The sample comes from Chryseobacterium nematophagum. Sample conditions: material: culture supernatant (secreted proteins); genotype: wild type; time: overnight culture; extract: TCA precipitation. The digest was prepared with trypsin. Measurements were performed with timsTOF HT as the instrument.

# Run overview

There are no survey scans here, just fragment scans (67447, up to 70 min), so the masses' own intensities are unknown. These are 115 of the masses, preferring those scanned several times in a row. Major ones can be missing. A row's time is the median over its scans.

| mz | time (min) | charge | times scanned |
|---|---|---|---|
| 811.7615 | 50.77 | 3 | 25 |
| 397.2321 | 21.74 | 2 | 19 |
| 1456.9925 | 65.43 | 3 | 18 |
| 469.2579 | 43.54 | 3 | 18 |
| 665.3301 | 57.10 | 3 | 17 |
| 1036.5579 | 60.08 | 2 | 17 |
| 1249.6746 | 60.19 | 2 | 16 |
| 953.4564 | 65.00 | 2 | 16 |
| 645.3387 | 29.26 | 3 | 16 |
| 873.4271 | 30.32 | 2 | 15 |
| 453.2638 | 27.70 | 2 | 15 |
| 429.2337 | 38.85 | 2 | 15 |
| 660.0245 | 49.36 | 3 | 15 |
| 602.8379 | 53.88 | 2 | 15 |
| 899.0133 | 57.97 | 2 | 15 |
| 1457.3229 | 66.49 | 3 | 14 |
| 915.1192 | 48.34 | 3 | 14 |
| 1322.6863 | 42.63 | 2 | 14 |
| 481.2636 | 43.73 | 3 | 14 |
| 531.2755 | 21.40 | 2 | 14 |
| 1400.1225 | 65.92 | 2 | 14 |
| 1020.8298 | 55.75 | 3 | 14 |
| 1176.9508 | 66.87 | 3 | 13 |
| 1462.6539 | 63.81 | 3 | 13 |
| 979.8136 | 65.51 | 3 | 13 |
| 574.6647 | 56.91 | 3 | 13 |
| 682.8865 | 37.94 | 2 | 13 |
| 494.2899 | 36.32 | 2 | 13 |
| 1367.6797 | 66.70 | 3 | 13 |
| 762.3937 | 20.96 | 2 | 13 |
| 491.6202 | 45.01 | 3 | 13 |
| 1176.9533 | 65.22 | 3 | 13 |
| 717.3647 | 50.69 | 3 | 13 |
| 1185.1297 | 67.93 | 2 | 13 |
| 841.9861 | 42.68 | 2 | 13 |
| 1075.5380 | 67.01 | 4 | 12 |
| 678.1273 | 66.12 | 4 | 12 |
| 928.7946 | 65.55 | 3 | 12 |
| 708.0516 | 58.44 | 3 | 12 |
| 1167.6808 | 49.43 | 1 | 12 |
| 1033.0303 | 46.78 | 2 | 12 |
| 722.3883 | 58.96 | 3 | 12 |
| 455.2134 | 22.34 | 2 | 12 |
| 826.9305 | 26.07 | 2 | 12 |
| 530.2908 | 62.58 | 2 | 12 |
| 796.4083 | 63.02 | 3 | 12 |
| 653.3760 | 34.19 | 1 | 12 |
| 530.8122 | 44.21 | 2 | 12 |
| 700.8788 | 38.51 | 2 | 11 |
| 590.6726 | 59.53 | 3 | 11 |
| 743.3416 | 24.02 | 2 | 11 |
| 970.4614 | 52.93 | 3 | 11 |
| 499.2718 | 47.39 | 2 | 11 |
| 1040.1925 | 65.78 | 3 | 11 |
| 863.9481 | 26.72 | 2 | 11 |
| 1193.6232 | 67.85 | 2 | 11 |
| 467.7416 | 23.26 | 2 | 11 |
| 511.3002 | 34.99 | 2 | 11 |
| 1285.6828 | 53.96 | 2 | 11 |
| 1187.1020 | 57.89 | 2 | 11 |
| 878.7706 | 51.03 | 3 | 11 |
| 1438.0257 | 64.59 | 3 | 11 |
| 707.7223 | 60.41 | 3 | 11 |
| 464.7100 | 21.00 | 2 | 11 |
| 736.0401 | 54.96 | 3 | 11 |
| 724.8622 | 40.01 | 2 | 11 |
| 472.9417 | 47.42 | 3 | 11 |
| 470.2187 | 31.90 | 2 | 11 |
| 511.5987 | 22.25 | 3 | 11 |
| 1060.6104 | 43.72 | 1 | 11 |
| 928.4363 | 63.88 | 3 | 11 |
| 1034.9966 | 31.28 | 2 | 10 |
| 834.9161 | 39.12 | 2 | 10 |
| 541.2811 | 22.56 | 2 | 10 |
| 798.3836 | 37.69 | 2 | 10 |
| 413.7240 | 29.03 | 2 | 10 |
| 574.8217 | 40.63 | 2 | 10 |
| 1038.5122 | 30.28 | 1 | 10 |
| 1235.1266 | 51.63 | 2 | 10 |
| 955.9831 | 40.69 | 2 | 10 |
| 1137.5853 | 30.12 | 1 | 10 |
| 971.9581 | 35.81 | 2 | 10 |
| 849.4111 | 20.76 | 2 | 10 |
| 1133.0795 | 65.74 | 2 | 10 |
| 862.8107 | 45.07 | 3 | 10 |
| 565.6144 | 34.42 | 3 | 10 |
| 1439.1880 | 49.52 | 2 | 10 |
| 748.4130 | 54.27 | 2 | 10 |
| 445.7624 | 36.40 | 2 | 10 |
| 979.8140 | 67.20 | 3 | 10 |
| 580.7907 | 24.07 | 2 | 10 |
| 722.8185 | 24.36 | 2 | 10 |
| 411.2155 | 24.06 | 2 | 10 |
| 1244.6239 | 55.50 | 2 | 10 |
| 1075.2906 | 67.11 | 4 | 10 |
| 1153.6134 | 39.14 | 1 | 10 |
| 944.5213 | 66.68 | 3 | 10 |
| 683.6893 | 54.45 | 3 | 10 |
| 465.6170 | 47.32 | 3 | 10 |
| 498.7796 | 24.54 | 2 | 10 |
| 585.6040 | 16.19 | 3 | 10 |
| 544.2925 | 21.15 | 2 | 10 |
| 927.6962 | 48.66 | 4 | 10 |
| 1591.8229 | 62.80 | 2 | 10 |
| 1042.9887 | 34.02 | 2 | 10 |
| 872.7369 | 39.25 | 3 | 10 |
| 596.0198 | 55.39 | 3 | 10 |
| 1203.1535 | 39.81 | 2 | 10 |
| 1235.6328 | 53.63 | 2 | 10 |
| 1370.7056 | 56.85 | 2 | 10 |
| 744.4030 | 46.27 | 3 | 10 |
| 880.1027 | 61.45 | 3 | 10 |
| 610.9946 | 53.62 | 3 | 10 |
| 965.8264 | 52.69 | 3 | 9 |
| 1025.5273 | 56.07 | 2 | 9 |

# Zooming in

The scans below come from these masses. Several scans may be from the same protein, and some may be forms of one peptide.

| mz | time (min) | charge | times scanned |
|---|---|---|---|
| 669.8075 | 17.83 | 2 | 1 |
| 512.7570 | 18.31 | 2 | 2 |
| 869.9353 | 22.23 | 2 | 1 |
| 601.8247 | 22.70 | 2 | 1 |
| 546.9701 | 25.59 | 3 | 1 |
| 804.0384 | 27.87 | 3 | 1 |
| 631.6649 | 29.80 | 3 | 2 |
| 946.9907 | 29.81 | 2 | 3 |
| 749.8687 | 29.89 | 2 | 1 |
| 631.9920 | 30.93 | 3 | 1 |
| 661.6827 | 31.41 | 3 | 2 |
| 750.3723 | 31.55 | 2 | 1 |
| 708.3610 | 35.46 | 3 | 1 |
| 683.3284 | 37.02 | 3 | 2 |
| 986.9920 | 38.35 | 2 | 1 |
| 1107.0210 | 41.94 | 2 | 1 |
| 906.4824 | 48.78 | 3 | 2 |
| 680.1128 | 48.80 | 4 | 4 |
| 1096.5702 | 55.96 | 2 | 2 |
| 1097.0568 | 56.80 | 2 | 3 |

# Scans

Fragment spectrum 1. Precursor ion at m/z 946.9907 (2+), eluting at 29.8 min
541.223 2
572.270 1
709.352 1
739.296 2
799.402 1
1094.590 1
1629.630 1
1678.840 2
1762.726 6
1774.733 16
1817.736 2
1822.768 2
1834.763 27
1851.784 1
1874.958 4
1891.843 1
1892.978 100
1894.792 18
Ions assigned:
y6 709.35
y10 1094.59
y15 1678.84
b5 572.27
b7 799.40
precursor 1892.98
Ranking:
1. ITQNDQVGSIKFENATK (prob. 90%)
From: Teneurin-like YD-shell domain-containing protein (D1632_10710, A0A3M7LBY0)

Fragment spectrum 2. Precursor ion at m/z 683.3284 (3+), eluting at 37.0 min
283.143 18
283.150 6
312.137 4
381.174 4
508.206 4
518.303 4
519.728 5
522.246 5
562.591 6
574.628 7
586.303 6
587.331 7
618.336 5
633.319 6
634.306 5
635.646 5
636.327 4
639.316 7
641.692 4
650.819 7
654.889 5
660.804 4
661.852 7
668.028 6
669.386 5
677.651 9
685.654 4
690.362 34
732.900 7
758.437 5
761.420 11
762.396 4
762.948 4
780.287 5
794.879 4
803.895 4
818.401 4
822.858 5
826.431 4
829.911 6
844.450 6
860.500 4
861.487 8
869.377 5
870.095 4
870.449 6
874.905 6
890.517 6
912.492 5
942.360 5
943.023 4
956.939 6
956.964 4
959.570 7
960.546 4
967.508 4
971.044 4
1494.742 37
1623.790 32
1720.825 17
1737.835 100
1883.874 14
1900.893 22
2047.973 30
Ions assigned:
y5 518.30
y6 633.32
y7 761.42
y8 860.50
y9 959.57
y11++ 618.34
y12++ 661.85
y13++ 690.36
y14 1494.74
y15 1623.79
y16 1737.84
y17 1900.89
y17+++ 634.31
b14++ 822.86
y15-NH3++ 803.90
y16-NH3 1720.83
b8-H2O 942.36
b17-H2O 1883.87
a2 283.14
precursor-NH3+++ 677.65
precursor 2047.97
Ranking:
1. FYNEDGSFEVVKDNVTGK (prob. 99%)
From: Teneurin-like YD-shell domain-containing protein (D1632_10710, A0A3M7LBY0)

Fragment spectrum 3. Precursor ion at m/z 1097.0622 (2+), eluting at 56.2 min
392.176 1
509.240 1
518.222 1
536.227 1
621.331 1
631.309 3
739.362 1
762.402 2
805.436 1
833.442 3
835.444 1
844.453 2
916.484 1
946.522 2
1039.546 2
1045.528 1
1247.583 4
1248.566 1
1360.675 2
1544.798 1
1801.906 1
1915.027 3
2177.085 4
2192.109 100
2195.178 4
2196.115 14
Ions assigned:
y8 916.48
y9 1045.53
y11 1247.58
y12 1360.68
y14 1544.80
y17 1801.91
y18 1915.03
y19++ 1039.55
b3 392.18
b5 536.23
b7 762.40
b8 833.44
b9 946.52
b5-H2O 518.22
b6-H2O 631.31
Ranking:
1. DYLGSILAISDEAGNKLEQ(+0.98)R (prob. 50%)
2. DYLGSILAISDEAGN(+0.98)KLEQR (prob. 35%)
From: Teneurin-like YD-shell domain-containing protein (D1632_10710, A0A3M7LBY0)

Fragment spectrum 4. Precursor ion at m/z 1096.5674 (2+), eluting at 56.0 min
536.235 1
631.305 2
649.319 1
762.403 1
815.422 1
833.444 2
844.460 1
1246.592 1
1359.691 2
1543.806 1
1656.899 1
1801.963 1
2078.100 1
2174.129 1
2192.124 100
Ions assigned:
y7 844.46
y11 1246.59
y12 1359.69
y14 1543.81
y15 1656.90
b5 536.24
b6 649.32
b7 762.40
b8 833.44
b6-H2O 631.31
b8-H2O 815.42
precursor 2192.12
Ranking:
1. DYLGSILAISDEAGNKLEQR (prob. 90%)
From: Teneurin-like YD-shell domain-containing protein (D1632_10710, A0A3M7LBY0)

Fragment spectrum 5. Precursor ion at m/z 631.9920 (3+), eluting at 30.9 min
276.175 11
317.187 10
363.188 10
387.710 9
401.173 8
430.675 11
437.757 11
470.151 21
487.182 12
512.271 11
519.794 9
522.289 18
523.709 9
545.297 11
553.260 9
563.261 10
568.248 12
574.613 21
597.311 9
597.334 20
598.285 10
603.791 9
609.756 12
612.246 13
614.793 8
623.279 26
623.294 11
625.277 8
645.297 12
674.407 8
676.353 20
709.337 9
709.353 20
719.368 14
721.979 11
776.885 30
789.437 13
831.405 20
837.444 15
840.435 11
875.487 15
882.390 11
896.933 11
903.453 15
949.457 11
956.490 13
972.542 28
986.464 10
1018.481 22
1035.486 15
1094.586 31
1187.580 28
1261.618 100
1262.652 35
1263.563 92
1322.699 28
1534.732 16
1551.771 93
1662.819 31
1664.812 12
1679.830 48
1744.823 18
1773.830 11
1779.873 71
Compared with scan 1, the neutral mass is about 0.99 Da heavier. Recurring here: that scan's y6 and y10. Shifted by that mass: that scan's y15 to 1679.83.
Ions assigned:
y6 709.35
y7 837.44
y10 1094.59
y11++ 597.33
y12 1322.70
y13++ 719.37
y14 1551.77
y15 1679.83
y14-NH3 1534.73
y15-H2O++ 831.41
internal QNDQ(+0.98) 487.18
Ranking:
1. ITQNDQ(+0.98)VGSIKFENATK (prob. 95%)
From: Teneurin-like YD-shell domain-containing protein (D1632_10710, A0A3M7LBY0)

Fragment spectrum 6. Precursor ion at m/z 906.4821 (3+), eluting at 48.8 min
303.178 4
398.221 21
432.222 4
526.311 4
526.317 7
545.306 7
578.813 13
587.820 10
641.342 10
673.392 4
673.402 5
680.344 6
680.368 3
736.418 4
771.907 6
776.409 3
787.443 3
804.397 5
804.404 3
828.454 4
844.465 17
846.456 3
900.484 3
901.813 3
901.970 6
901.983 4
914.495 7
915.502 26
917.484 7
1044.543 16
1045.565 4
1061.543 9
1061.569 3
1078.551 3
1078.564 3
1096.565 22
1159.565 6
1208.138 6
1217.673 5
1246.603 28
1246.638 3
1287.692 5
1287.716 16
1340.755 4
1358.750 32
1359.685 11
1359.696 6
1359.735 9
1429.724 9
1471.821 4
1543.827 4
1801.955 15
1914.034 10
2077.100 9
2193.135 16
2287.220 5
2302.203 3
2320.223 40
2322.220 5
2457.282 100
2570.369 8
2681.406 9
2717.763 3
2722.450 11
Against scan 4, this peptide measures about 525.30 Da heavier. Shared peaks include scan 4's y7, y11, y12 and y14. Moved by the same mass: scan 4's b5 to 1061.54 (b9 here), b7 to 1287.72 (b11 here), b8 to 1358.75 (b12 here).
Ions assigned:
y2 303.18
y3 432.22
y4 545.31
y5 673.40
y6 787.44
y7 844.47
y8 915.50
y9 1044.54
y10 1159.57
y11 1246.60
y12 1359.69
y12++ 680.34
y14 1543.83
y18 1914.03
y19 2077.10
y20++ 1096.57
y21 2320.22
y22 2457.28
y23 2570.37
b3 398.22
b4 526.31
b5 641.34
b6 804.40
b7 917.48
b9 1061.54
b10++ 587.82
b11 1287.72
b12 1358.75
b13 1471.82
b13++ 736.42
b16++ 901.97
b22++ 1208.14
y21-H2O 2302.20
b10-H2O++ 578.81
b12-H2O 1340.76
b15-H2O++ 828.45
b20-NH3++ 1078.55
a6 776.41
precursor-H2O+++ 900.48
Ranking:
1. FLHKDYLGSILAISDEAGNKLEQR (prob. 99%)
From: Teneurin-like YD-shell domain-containing protein (D1632_10710, A0A3M7LBY0)

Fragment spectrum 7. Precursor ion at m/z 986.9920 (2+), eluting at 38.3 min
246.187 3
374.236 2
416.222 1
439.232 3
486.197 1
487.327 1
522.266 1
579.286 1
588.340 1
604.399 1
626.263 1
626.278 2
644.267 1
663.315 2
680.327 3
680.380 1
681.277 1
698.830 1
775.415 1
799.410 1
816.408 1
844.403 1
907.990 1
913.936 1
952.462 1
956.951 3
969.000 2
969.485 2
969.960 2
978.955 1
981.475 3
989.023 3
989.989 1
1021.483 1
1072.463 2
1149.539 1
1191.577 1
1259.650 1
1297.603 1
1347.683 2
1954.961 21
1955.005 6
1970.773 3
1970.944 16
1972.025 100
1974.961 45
Ions assigned: -
Ranking: not identified

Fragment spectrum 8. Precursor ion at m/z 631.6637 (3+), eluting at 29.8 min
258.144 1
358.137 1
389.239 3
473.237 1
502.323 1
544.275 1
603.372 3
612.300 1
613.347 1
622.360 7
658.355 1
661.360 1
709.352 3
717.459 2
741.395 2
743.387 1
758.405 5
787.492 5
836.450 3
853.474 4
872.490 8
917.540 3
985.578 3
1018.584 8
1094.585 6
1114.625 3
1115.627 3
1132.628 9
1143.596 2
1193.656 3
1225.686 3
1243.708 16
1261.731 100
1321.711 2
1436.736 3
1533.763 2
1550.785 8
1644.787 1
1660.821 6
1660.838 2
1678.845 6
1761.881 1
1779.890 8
Same neutral mass as scan 1, in a different charge state and at about the same time. Shared peaks include that scan's y6, y10 and y15.
Ions assigned:
y6 709.35
y10 1094.59
y11 1193.66
y12 1321.71
y12++ 661.36
y13 1436.74
y14 1550.79
y15 1678.85
y16 1779.89
y5-H2O 544.28
y14-NH3 1533.76
y15-H2O 1660.82
y16-H2O 1761.88
Ranking:
1. ITQNDQVGSIKFENATK (prob. 99%)
From: Teneurin-like YD-shell domain-containing protein (D1632_10710, A0A3M7LBY0)
Likely co-fragmented peptide: KNTEALTIIEK/2 at m/z 630.36, with y3 389.24, b4 473.24, y4 502.32, y5 603.37, b7 758.41, y7 787.49

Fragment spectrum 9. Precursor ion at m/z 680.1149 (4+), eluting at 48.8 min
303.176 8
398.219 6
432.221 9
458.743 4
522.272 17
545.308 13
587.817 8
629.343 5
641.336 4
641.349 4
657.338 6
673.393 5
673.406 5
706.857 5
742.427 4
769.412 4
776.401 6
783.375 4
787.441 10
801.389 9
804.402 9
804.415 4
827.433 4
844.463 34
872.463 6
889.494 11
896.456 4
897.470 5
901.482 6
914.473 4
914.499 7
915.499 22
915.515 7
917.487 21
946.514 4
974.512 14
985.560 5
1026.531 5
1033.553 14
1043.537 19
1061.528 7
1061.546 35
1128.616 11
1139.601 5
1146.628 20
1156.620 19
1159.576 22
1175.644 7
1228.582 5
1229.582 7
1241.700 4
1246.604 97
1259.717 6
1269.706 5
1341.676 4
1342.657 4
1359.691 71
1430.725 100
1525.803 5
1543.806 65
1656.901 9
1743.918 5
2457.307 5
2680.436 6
The same neutral mass as scan 6, in a different charge state and at about the same time. Recurring here: that scan's y6, y7, y8, y10, y11, y12, y14 and y22.
Ions assigned:
y2 303.18
y3 432.22
y4 545.31
y5 673.39
y6 787.44
y7 844.46
y8 915.50
y10 1159.58
y11 1246.60
y12 1359.69
y13 1430.73
y14 1543.81
y15 1656.90
y16 1743.92
y16++ 872.46
y22 2457.31
b3 398.22
b5 641.34
b6 804.40
b7 917.49
b8 974.51
b9 1061.55
b10++ 587.82
y7-NH3 827.43
y9-H2O 1026.53
y11-H2O 1228.58
y11-NH3 1229.58
y12-H2O 1341.68
y12-NH3 1342.66
y13-H2O++ 706.86
y14-H2O 1525.80
b9-H2O 1043.54
b9-H2O++ 522.27
b10-H2O 1156.62
b11-H2O 1269.71
a7 889.49
a8 946.51
a9 1033.55
Ranking:
1. FLHKDYLGSILAISDEAGNKLEQR (prob. 99%)
From: Teneurin-like YD-shell domain-containing protein (D1632_10710, A0A3M7LBY0)

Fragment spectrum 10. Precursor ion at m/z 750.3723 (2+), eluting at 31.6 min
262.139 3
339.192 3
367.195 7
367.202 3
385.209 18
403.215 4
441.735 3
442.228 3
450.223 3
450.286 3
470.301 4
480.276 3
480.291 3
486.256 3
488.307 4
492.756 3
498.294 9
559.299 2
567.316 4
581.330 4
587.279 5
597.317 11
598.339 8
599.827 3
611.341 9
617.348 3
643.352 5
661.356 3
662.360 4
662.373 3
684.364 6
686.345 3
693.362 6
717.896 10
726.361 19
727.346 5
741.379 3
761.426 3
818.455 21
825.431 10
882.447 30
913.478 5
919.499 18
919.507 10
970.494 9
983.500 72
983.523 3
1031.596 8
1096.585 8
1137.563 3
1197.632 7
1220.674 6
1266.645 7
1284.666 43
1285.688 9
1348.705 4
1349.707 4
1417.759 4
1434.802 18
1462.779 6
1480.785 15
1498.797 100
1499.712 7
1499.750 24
Ions assigned:
y2 262.14
y4 450.22
y5 587.28
y6 686.35
y9 970.49
b9 913.48
b11 1137.56
precursor-H2O++ 741.38
Ranking:
1. TQ(+0.98)DALGNIVHSTDK (prob. 60%)
From: Teneurin-like YD-shell domain-containing protein (D1632_10710, A0A3M7LBY0), if the peptide is right

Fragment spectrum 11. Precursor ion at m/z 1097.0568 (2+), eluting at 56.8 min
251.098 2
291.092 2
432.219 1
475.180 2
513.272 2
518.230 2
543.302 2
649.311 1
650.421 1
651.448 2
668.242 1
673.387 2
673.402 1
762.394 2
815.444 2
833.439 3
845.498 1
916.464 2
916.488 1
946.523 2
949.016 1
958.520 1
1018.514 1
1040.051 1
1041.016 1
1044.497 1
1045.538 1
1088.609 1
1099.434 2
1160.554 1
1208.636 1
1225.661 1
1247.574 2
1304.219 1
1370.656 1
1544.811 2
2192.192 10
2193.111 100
Compared with scan 4, this peptide measures about 0.98 Da heavier. Recurring here: scan 4's b6, b7 and b8. Moved by the same mass: scan 4's y11 to 1247.57, y14 to 1544.81.
Ions assigned:
y3 432.22
y5 673.40
y8 916.49
y9 1045.54
y10 1160.55
y11 1247.57
y14 1544.81
b6 649.31
b7 762.39
b8 833.44
b9 946.52
y18-H2O++ 949.02
b5-H2O 518.23
b8-H2O 815.44
a2 251.10
precursor 2193.11
Ranking:
1. DYLGSILAISDEAGN(+0.98)KLEQR (prob. 85%)
From: Teneurin-like YD-shell domain-containing protein (D1632_10710, A0A3M7LBY0)

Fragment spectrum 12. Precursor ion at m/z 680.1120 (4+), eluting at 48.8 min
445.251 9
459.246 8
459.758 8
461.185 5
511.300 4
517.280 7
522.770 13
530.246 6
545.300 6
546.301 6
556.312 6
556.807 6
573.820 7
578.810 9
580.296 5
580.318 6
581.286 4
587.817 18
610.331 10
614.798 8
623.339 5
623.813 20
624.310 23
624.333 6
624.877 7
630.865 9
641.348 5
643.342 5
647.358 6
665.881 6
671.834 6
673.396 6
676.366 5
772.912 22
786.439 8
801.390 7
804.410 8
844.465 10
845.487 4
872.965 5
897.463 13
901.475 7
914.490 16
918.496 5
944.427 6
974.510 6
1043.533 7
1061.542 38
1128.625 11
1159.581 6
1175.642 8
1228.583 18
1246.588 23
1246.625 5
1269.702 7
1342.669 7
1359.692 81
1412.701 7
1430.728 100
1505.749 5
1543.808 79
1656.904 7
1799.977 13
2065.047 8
Same neutral mass as scan 6, in a different charge state and at about the same time. The peaks in common include that scan's b10++, y4, y5, y7, y10, y11, y12 and y14.
Ions assigned:
y4 545.30
y5 673.40
y7 844.47
y9++ 522.77
y10 1159.58
y10++ 580.30
y11 1246.59
y11++ 623.81
y12 1359.69
y13 1430.73
y14 1543.81
y15 1656.90
y23++++ 643.34
b5 641.35
b6 804.41
b7++ 459.25
b8 974.51
b9 1061.54
b10++ 587.82
y11-H2O 1228.58
y11-H2O++ 614.80
y12-NH3 1342.67
y12-NH3++ 671.83
y13-H2O 1412.70
b5-H2O 623.34
b5-NH3 624.31
b9-H2O 1043.53
b10-H2O++ 578.81
b11-H2O 1269.70
Ranking:
1. FLHKDYLGSILAISDEAGNKLEQR (prob. 99%)
From: Teneurin-like YD-shell domain-containing protein (D1632_10710, A0A3M7LBY0)

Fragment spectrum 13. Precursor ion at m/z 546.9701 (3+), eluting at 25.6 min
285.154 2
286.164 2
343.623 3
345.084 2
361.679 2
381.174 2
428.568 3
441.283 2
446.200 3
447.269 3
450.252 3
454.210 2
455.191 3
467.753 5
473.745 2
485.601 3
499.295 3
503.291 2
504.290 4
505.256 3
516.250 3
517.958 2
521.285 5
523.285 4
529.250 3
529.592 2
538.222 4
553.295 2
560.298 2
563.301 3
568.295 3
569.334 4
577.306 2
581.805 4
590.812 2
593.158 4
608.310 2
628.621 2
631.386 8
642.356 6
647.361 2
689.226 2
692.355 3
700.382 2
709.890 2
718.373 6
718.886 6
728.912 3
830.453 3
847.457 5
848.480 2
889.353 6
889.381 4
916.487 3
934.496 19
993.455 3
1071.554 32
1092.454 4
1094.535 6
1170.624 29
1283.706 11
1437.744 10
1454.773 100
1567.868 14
Ions assigned:
y5 503.29
y6 631.39
y8 847.46
y9 934.50
y9++ 467.75
y10 1071.55
y11 1170.62
y12 1283.71
y12++ 642.36
y14 1454.77
y15 1567.87
y9-H2O 916.49
y11-NH3++ 577.31
y14-NH3 1437.74
y14-H2O++ 718.89
b11-NH3++ 560.30
internal LGN 285.15
Ranking:
1. ALGNIVHSTDKGGTIR (prob. 99%)
From: Teneurin-like YD-shell domain-containing protein (D1632_10710, A0A3M7LBY0)

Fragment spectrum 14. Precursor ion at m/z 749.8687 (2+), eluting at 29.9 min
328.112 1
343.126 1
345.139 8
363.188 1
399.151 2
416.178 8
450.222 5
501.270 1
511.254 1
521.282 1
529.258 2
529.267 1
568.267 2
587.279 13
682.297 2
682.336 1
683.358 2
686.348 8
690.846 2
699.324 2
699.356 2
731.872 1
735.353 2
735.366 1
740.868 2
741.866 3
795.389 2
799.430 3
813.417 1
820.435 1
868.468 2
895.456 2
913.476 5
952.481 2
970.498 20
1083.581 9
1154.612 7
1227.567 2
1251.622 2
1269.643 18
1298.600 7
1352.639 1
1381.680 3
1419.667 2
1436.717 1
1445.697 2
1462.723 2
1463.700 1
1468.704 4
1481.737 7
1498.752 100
Ions assigned:
y3 363.19
y4 450.22
y5 587.28
y6 686.35
y7 799.43
y8 913.48
y9 970.50
y10 1083.58
y11 1154.61
y12 1269.64
y13++ 699.36
b3 345.14
b4 416.18
b5 529.26
b8 813.42
b13 1352.64
y9-H2O 952.48
y13-NH3++ 690.85
b3-NH3 328.11
b4-NH3 399.15
b5-H2O 511.25
b6-H2O 568.27
b9-NH3 895.46
a5 501.27
precursor-H2O++ 740.87
precursor 1498.75
Ranking:
1. TQDALGNIVHSTDK (prob. 90%)
From: Teneurin-like YD-shell domain-containing protein (D1632_10710, A0A3M7LBY0)

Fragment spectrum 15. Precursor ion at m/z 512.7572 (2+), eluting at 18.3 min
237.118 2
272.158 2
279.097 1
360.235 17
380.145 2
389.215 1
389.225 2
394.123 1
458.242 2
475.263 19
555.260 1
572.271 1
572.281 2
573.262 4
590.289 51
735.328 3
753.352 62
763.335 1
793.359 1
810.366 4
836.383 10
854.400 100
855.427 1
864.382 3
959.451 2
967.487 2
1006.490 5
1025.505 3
Ions assigned:
y3 360.24
y4 475.26
y5 590.29
y6 753.35
y7 854.40
y8 967.49
b3 272.16
y5-H2O 572.28
y5-NH3 573.26
y7-H2O 836.38
internal YD 279.10
internal TYD 380.15
internal YDD 394.12
Ranking:
1. GITYDDKGR (prob. 99%)
From: Teneurin-like YD-shell domain-containing protein (D1632_10710, A0A3M7LBY0)

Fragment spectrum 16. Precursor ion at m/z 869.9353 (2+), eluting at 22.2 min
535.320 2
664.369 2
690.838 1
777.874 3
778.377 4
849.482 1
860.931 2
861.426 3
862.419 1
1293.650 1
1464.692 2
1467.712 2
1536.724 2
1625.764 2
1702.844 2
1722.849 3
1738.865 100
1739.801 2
Ions assigned:
y4 535.32
y5 664.37
y7 849.48
y11 1293.65
y12++ 690.84
y13 1467.71
y14++ 777.87
y15 1625.76
b14 1464.69
y14-H2O 1536.72
precursor-H2O++ 860.93
precursor-NH3++ 861.43
precursor 1738.87
y14++ iso1 778.38
Ranking:
1. LASSSENSNGKQ(+0.98)FIQK (prob. 95%)
From: Teneurin-like YD-shell domain-containing protein (D1632_10710, A0A3M7LBY0)

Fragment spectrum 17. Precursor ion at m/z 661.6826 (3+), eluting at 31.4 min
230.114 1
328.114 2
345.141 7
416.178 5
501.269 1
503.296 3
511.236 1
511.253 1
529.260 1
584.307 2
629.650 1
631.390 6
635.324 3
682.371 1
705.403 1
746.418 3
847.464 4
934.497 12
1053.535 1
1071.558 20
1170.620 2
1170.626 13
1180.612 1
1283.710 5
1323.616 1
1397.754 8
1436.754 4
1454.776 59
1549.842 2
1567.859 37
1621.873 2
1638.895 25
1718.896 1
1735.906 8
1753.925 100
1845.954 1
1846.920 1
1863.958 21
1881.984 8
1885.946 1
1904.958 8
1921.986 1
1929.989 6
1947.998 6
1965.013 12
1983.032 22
Compared with scan 13, the neutral mass is about 344.14 Da heavier. The peaks in common include that scan's y6, y8, y9, y10, y11, y12, y14 and y15.
Ions assigned:
y5 503.30
y6 631.39
y7 746.42
y8 847.46
y9 934.50
y10 1071.56
y11 1170.62
y12 1283.71
y13 1397.75
y14 1454.78
y15 1567.86
y16 1638.90
y17 1753.93
y18 1881.98
b2 230.11
b3 345.14
b4 416.18
b5 529.26
y14-H2O 1436.75
y15-H2O 1549.84
y16-NH3 1621.87
y17-H2O 1735.91
y18-H2O 1863.96
b3-NH3 328.11
b5-H2O 511.25
a5 501.27
precursor 1983.03
Ranking:
1. TQDALGNIVHSTDKGGTIR (prob. 99%)
From: Teneurin-like YD-shell domain-containing protein (D1632_10710, A0A3M7LBY0)

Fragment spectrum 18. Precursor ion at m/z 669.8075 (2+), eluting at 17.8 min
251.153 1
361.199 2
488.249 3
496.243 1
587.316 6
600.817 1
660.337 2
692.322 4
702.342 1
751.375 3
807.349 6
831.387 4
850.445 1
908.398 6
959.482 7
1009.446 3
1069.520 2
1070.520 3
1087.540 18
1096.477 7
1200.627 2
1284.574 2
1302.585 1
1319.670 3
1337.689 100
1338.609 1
Ions assigned:
y7 692.32
y8 807.35
y9 908.40
y10 1009.45
y11 1096.48
precursor 1338.61
Ranking:
1. ELSTTDGGQSTDK (prob. 90%)
From: Teneurin-like YD-shell domain-containing protein (D1632_10710, A0A3M7LBY0)
Likely co-fragmented peptide: HIQKEDVPSER/2 at m/z 669.35, with b2 251.15, y4 488.25, y5 587.32, y6 702.34, b6 751.38, y7 831.39, b7 850.45, y8 959.48, y9 1087.54, y10 1200.63

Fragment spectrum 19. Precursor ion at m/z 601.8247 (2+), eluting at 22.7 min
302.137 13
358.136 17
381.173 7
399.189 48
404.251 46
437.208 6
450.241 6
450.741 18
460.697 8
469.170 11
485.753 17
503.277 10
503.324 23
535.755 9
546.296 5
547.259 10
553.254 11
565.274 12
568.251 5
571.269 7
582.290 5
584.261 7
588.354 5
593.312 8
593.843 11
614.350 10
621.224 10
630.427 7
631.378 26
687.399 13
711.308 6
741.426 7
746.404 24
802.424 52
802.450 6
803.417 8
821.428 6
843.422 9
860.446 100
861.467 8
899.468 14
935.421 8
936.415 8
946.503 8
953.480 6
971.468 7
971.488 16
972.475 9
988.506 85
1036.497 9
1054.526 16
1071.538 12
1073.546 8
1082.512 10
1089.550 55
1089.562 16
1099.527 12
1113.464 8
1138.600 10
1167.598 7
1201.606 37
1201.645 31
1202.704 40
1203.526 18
Relative to scan 8, the neutral mass is about 690.33 Da lighter. Shifted by that mass: scan 8's y10 to 404.25 (y4 here), y11 to 503.32 (y5 here), y12 to 631.38 (y6 here), y13 to 746.40 (y7 here), y14 to 860.45 (y8 here).
Ions assigned:
y4 404.25
y5 503.32
y6 631.38
y7 746.40
y8 860.45
y9 988.51
y10 1089.55
y6-NH3 614.35
y8-NH3 843.42
y9-NH3 971.49
y9-H2O++ 485.75
y10-H2O 1071.54
precursor-NH3++ 593.31
internal QND 358.14
Ranking:
1. ITQNDQVGSIK (prob. 99%)
From: Teneurin-like YD-shell domain-containing protein (D1632_10710, A0A3M7LBY0)

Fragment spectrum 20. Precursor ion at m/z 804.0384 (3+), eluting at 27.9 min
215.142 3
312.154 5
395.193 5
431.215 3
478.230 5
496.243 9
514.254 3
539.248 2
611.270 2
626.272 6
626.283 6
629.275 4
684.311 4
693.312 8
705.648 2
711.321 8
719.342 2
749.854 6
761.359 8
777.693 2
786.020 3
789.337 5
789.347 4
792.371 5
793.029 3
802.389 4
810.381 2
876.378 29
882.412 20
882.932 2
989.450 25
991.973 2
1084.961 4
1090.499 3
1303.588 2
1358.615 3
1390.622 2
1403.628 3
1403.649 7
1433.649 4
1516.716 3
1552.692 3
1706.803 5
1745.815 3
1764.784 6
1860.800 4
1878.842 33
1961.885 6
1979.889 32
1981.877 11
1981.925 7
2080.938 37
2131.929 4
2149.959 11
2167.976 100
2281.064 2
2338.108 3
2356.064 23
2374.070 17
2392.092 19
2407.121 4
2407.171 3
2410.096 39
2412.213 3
Relative to scan 18, the neutral mass is about 1071.49 Da heavier. Moved by the same mass: that scan's y8 to 1878.84 (y17 here), y9 to 1979.89 (y18 here), y10 to 2080.94 (y19 here), y11 to 2167.98 (y20 here).
Ions assigned:
y4 539.25
y5 626.28
y6 789.34
y7 876.38
y8 989.45
y9 1090.50
y13++ 761.36
y15 1706.80
y16++ 882.41
y17 1878.84
y18 1979.89
y19 2080.94
y20 2167.98
y21 2281.06
b4 431.22
b14++ 711.32
b20 2149.96
y16-H2O 1745.82
y18-H2O 1961.89
b3-H2O 312.15
b5-H2O 514.25
b6-H2O 629.28
b13-NH3 1303.59
b14-H2O 1403.63
b15-H2O 1516.72
b16-H2O++ 802.39
b20-H2O 2131.93
a2 215.14
precursor 2410.10
Ranking:
1. ELSTTDGGQSTDKTISYSYDNK (prob. 99%)
From: Teneurin-like YD-shell domain-containing protein (D1632_10710, A0A3M7LBY0)

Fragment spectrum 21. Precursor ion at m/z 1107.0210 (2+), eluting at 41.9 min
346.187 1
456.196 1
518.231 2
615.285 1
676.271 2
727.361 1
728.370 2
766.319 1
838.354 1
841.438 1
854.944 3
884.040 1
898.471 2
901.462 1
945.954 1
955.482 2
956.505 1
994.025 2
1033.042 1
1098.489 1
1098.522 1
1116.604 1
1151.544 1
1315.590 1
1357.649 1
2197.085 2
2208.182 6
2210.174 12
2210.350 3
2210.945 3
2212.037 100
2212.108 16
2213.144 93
Ions assigned:
y7 841.44
y8 898.47
y16++ 945.95
y12-NH3 1357.65
Ranking:
1. GYTSHEYFSEIGIIHMN(+0.98)GR via the M+1 peak (prob. 45%)
From: Teneurin-like YD-shell domain-containing protein (D1632_10710, A0A3M7LBY0), if the peptide is right

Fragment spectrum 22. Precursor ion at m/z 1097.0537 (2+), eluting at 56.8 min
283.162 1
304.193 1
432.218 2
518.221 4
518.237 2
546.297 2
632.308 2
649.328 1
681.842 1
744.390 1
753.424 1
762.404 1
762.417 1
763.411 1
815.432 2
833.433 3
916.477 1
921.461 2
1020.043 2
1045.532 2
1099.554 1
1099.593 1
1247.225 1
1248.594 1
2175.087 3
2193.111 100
The same precursor as scan 11 and at about the same time. The peaks in common include scan 11's b7, b8, y3, y8 and y9.
Ions assigned:
y3 432.22
y8 916.48
y9 1045.53
b6 649.33
b7 762.40
b8 833.43
b5-H2O 518.22
b7-H2O 744.39
b8-H2O 815.43
precursor 2193.11
Ranking:
1. DYLGSILAISDEAGN(+0.98)KLEQR (prob. 55%)
2. DYLGSILAISDEAGNKLEQ(+0.98)R (prob. 20%)
From: Teneurin-like YD-shell domain-containing protein (D1632_10710, A0A3M7LBY0), if the peptide is right

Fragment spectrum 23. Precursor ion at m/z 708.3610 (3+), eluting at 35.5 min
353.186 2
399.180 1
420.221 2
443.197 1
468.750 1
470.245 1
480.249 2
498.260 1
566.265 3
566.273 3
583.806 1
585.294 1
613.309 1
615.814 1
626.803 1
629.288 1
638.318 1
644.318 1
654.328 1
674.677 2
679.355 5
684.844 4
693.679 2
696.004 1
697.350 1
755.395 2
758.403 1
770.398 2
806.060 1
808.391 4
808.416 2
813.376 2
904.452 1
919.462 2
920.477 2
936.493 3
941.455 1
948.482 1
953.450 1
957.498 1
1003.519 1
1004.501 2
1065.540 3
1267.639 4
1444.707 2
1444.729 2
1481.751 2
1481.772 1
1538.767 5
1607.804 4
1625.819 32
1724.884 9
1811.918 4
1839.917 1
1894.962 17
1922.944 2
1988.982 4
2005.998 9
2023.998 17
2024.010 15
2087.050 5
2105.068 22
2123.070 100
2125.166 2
Ions assigned:
y5 566.27
y6 679.36
y7 808.39
y8 936.49
y8++ 468.75
y9 1065.54
y11 1267.64
y12++ 684.84
y13 1481.75
y14 1538.77
y15 1625.82
y16 1724.88
y17 1811.92
y18 1894.96
y19 2024.00
b4 399.18
b5 498.26
b6 585.29
b8 755.40
b10 957.50
b14 1444.71
y8-NH3 919.46
y15-H2O 1607.80
y19-H2O 2006.00
b5-H2O 480.25
b15-H2O++ 770.40
precursor 2123.07
Ranking:
1. VET(-18.01)SVSGLTTTEKELNGYGR (prob. 55%)
2. VE(-18.01)TSVSGLTTTEKELNGYGR (prob. 20%)
3. VETS(-18.01)VSGLTTTEKELNGYGR (prob. 10%)
From: Teneurin-like YD-shell domain-containing protein (D1632_10710, A0A3M7LBY0)

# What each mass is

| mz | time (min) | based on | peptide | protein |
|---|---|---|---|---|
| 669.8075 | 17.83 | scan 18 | ELSTTDGGQSTDK | Teneurin-like YD-shell domain-containing protein (A0A3M7LBY0) |
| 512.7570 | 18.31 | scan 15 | GITYDDKGR | Teneurin-like YD-shell domain-containing protein (A0A3M7LBY0) |
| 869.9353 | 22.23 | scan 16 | LASSSENSNGKQ(+0.98)FIQK | Teneurin-like YD-shell domain-containing protein (A0A3M7LBY0) |
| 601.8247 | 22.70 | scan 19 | ITQNDQVGSIK | Teneurin-like YD-shell domain-containing protein (A0A3M7LBY0) |
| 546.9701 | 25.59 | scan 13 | ALGNIVHSTDKGGTIR | Teneurin-like YD-shell domain-containing protein (A0A3M7LBY0) |
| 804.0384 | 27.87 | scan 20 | ELSTTDGGQSTDKTISYSYDNK | Teneurin-like YD-shell domain-containing protein (A0A3M7LBY0) |
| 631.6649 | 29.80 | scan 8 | ITQNDQVGSIKFENATK | Teneurin-like YD-shell domain-containing protein (A0A3M7LBY0) |
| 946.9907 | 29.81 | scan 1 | ITQNDQVGSIKFENATK | Teneurin-like YD-shell domain-containing protein (A0A3M7LBY0) |
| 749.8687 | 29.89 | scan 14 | TQDALGNIVHSTDK | Teneurin-like YD-shell domain-containing protein (A0A3M7LBY0) |
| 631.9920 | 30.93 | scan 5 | ITQNDQ(+0.98)VGSIKFENATK | Teneurin-like YD-shell domain-containing protein (A0A3M7LBY0) |
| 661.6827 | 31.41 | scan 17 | TQDALGNIVHSTDKGGTIR | Teneurin-like YD-shell domain-containing protein (A0A3M7LBY0) |
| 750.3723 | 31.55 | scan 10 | TQ(+0.98)DALGNIVHSTDK (uncertain) | Teneurin-like YD-shell domain-containing protein (A0A3M7LBY0), if the peptide is right |
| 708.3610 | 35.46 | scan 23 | VET(-18.01)SVSGLTTTEKELNGYGR (site uncertain) | Teneurin-like YD-shell domain-containing protein (A0A3M7LBY0) |
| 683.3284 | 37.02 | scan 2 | FYNEDGSFEVVKDNVTGK | Teneurin-like YD-shell domain-containing protein (A0A3M7LBY0) |
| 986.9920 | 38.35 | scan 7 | not assigned | - |
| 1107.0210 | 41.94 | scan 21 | GYTSHEYFSEIGIIHMN(+0.98)GR via the M+1 peak (only a guess) | Teneurin-like YD-shell domain-containing protein (A0A3M7LBY0), if the peptide is right |
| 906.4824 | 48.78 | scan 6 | FLHKDYLGSILAISDEAGNKLEQR | Teneurin-like YD-shell domain-containing protein (A0A3M7LBY0) |
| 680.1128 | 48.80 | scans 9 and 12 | FLHKDYLGSILAISDEAGNKLEQR | Teneurin-like YD-shell domain-containing protein (A0A3M7LBY0) |
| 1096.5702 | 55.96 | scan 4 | DYLGSILAISDEAGNKLEQR | Teneurin-like YD-shell domain-containing protein (A0A3M7LBY0) |
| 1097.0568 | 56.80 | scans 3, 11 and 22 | DYLGSILAISDEAGN(+0.98)KLEQR | Teneurin-like YD-shell domain-containing protein (A0A3M7LBY0) |

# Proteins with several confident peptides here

- Scans 1, 2, 3, 4, 5, 6, 8, 9, 11, 12, 13, 14, 15, 16, 17, 18, 19, 20 and 23: 13 peptides of Teneurin-like YD-shell domain-containing protein (D1632_10710, A0A3M7LBY0). These scans cover residues 620-639, 644-662, 737-758, 785-809, 958-974, 1047-1064 and 1095-1118 of its 1336 residues. Scans 10, 21 and 22 may belong here too.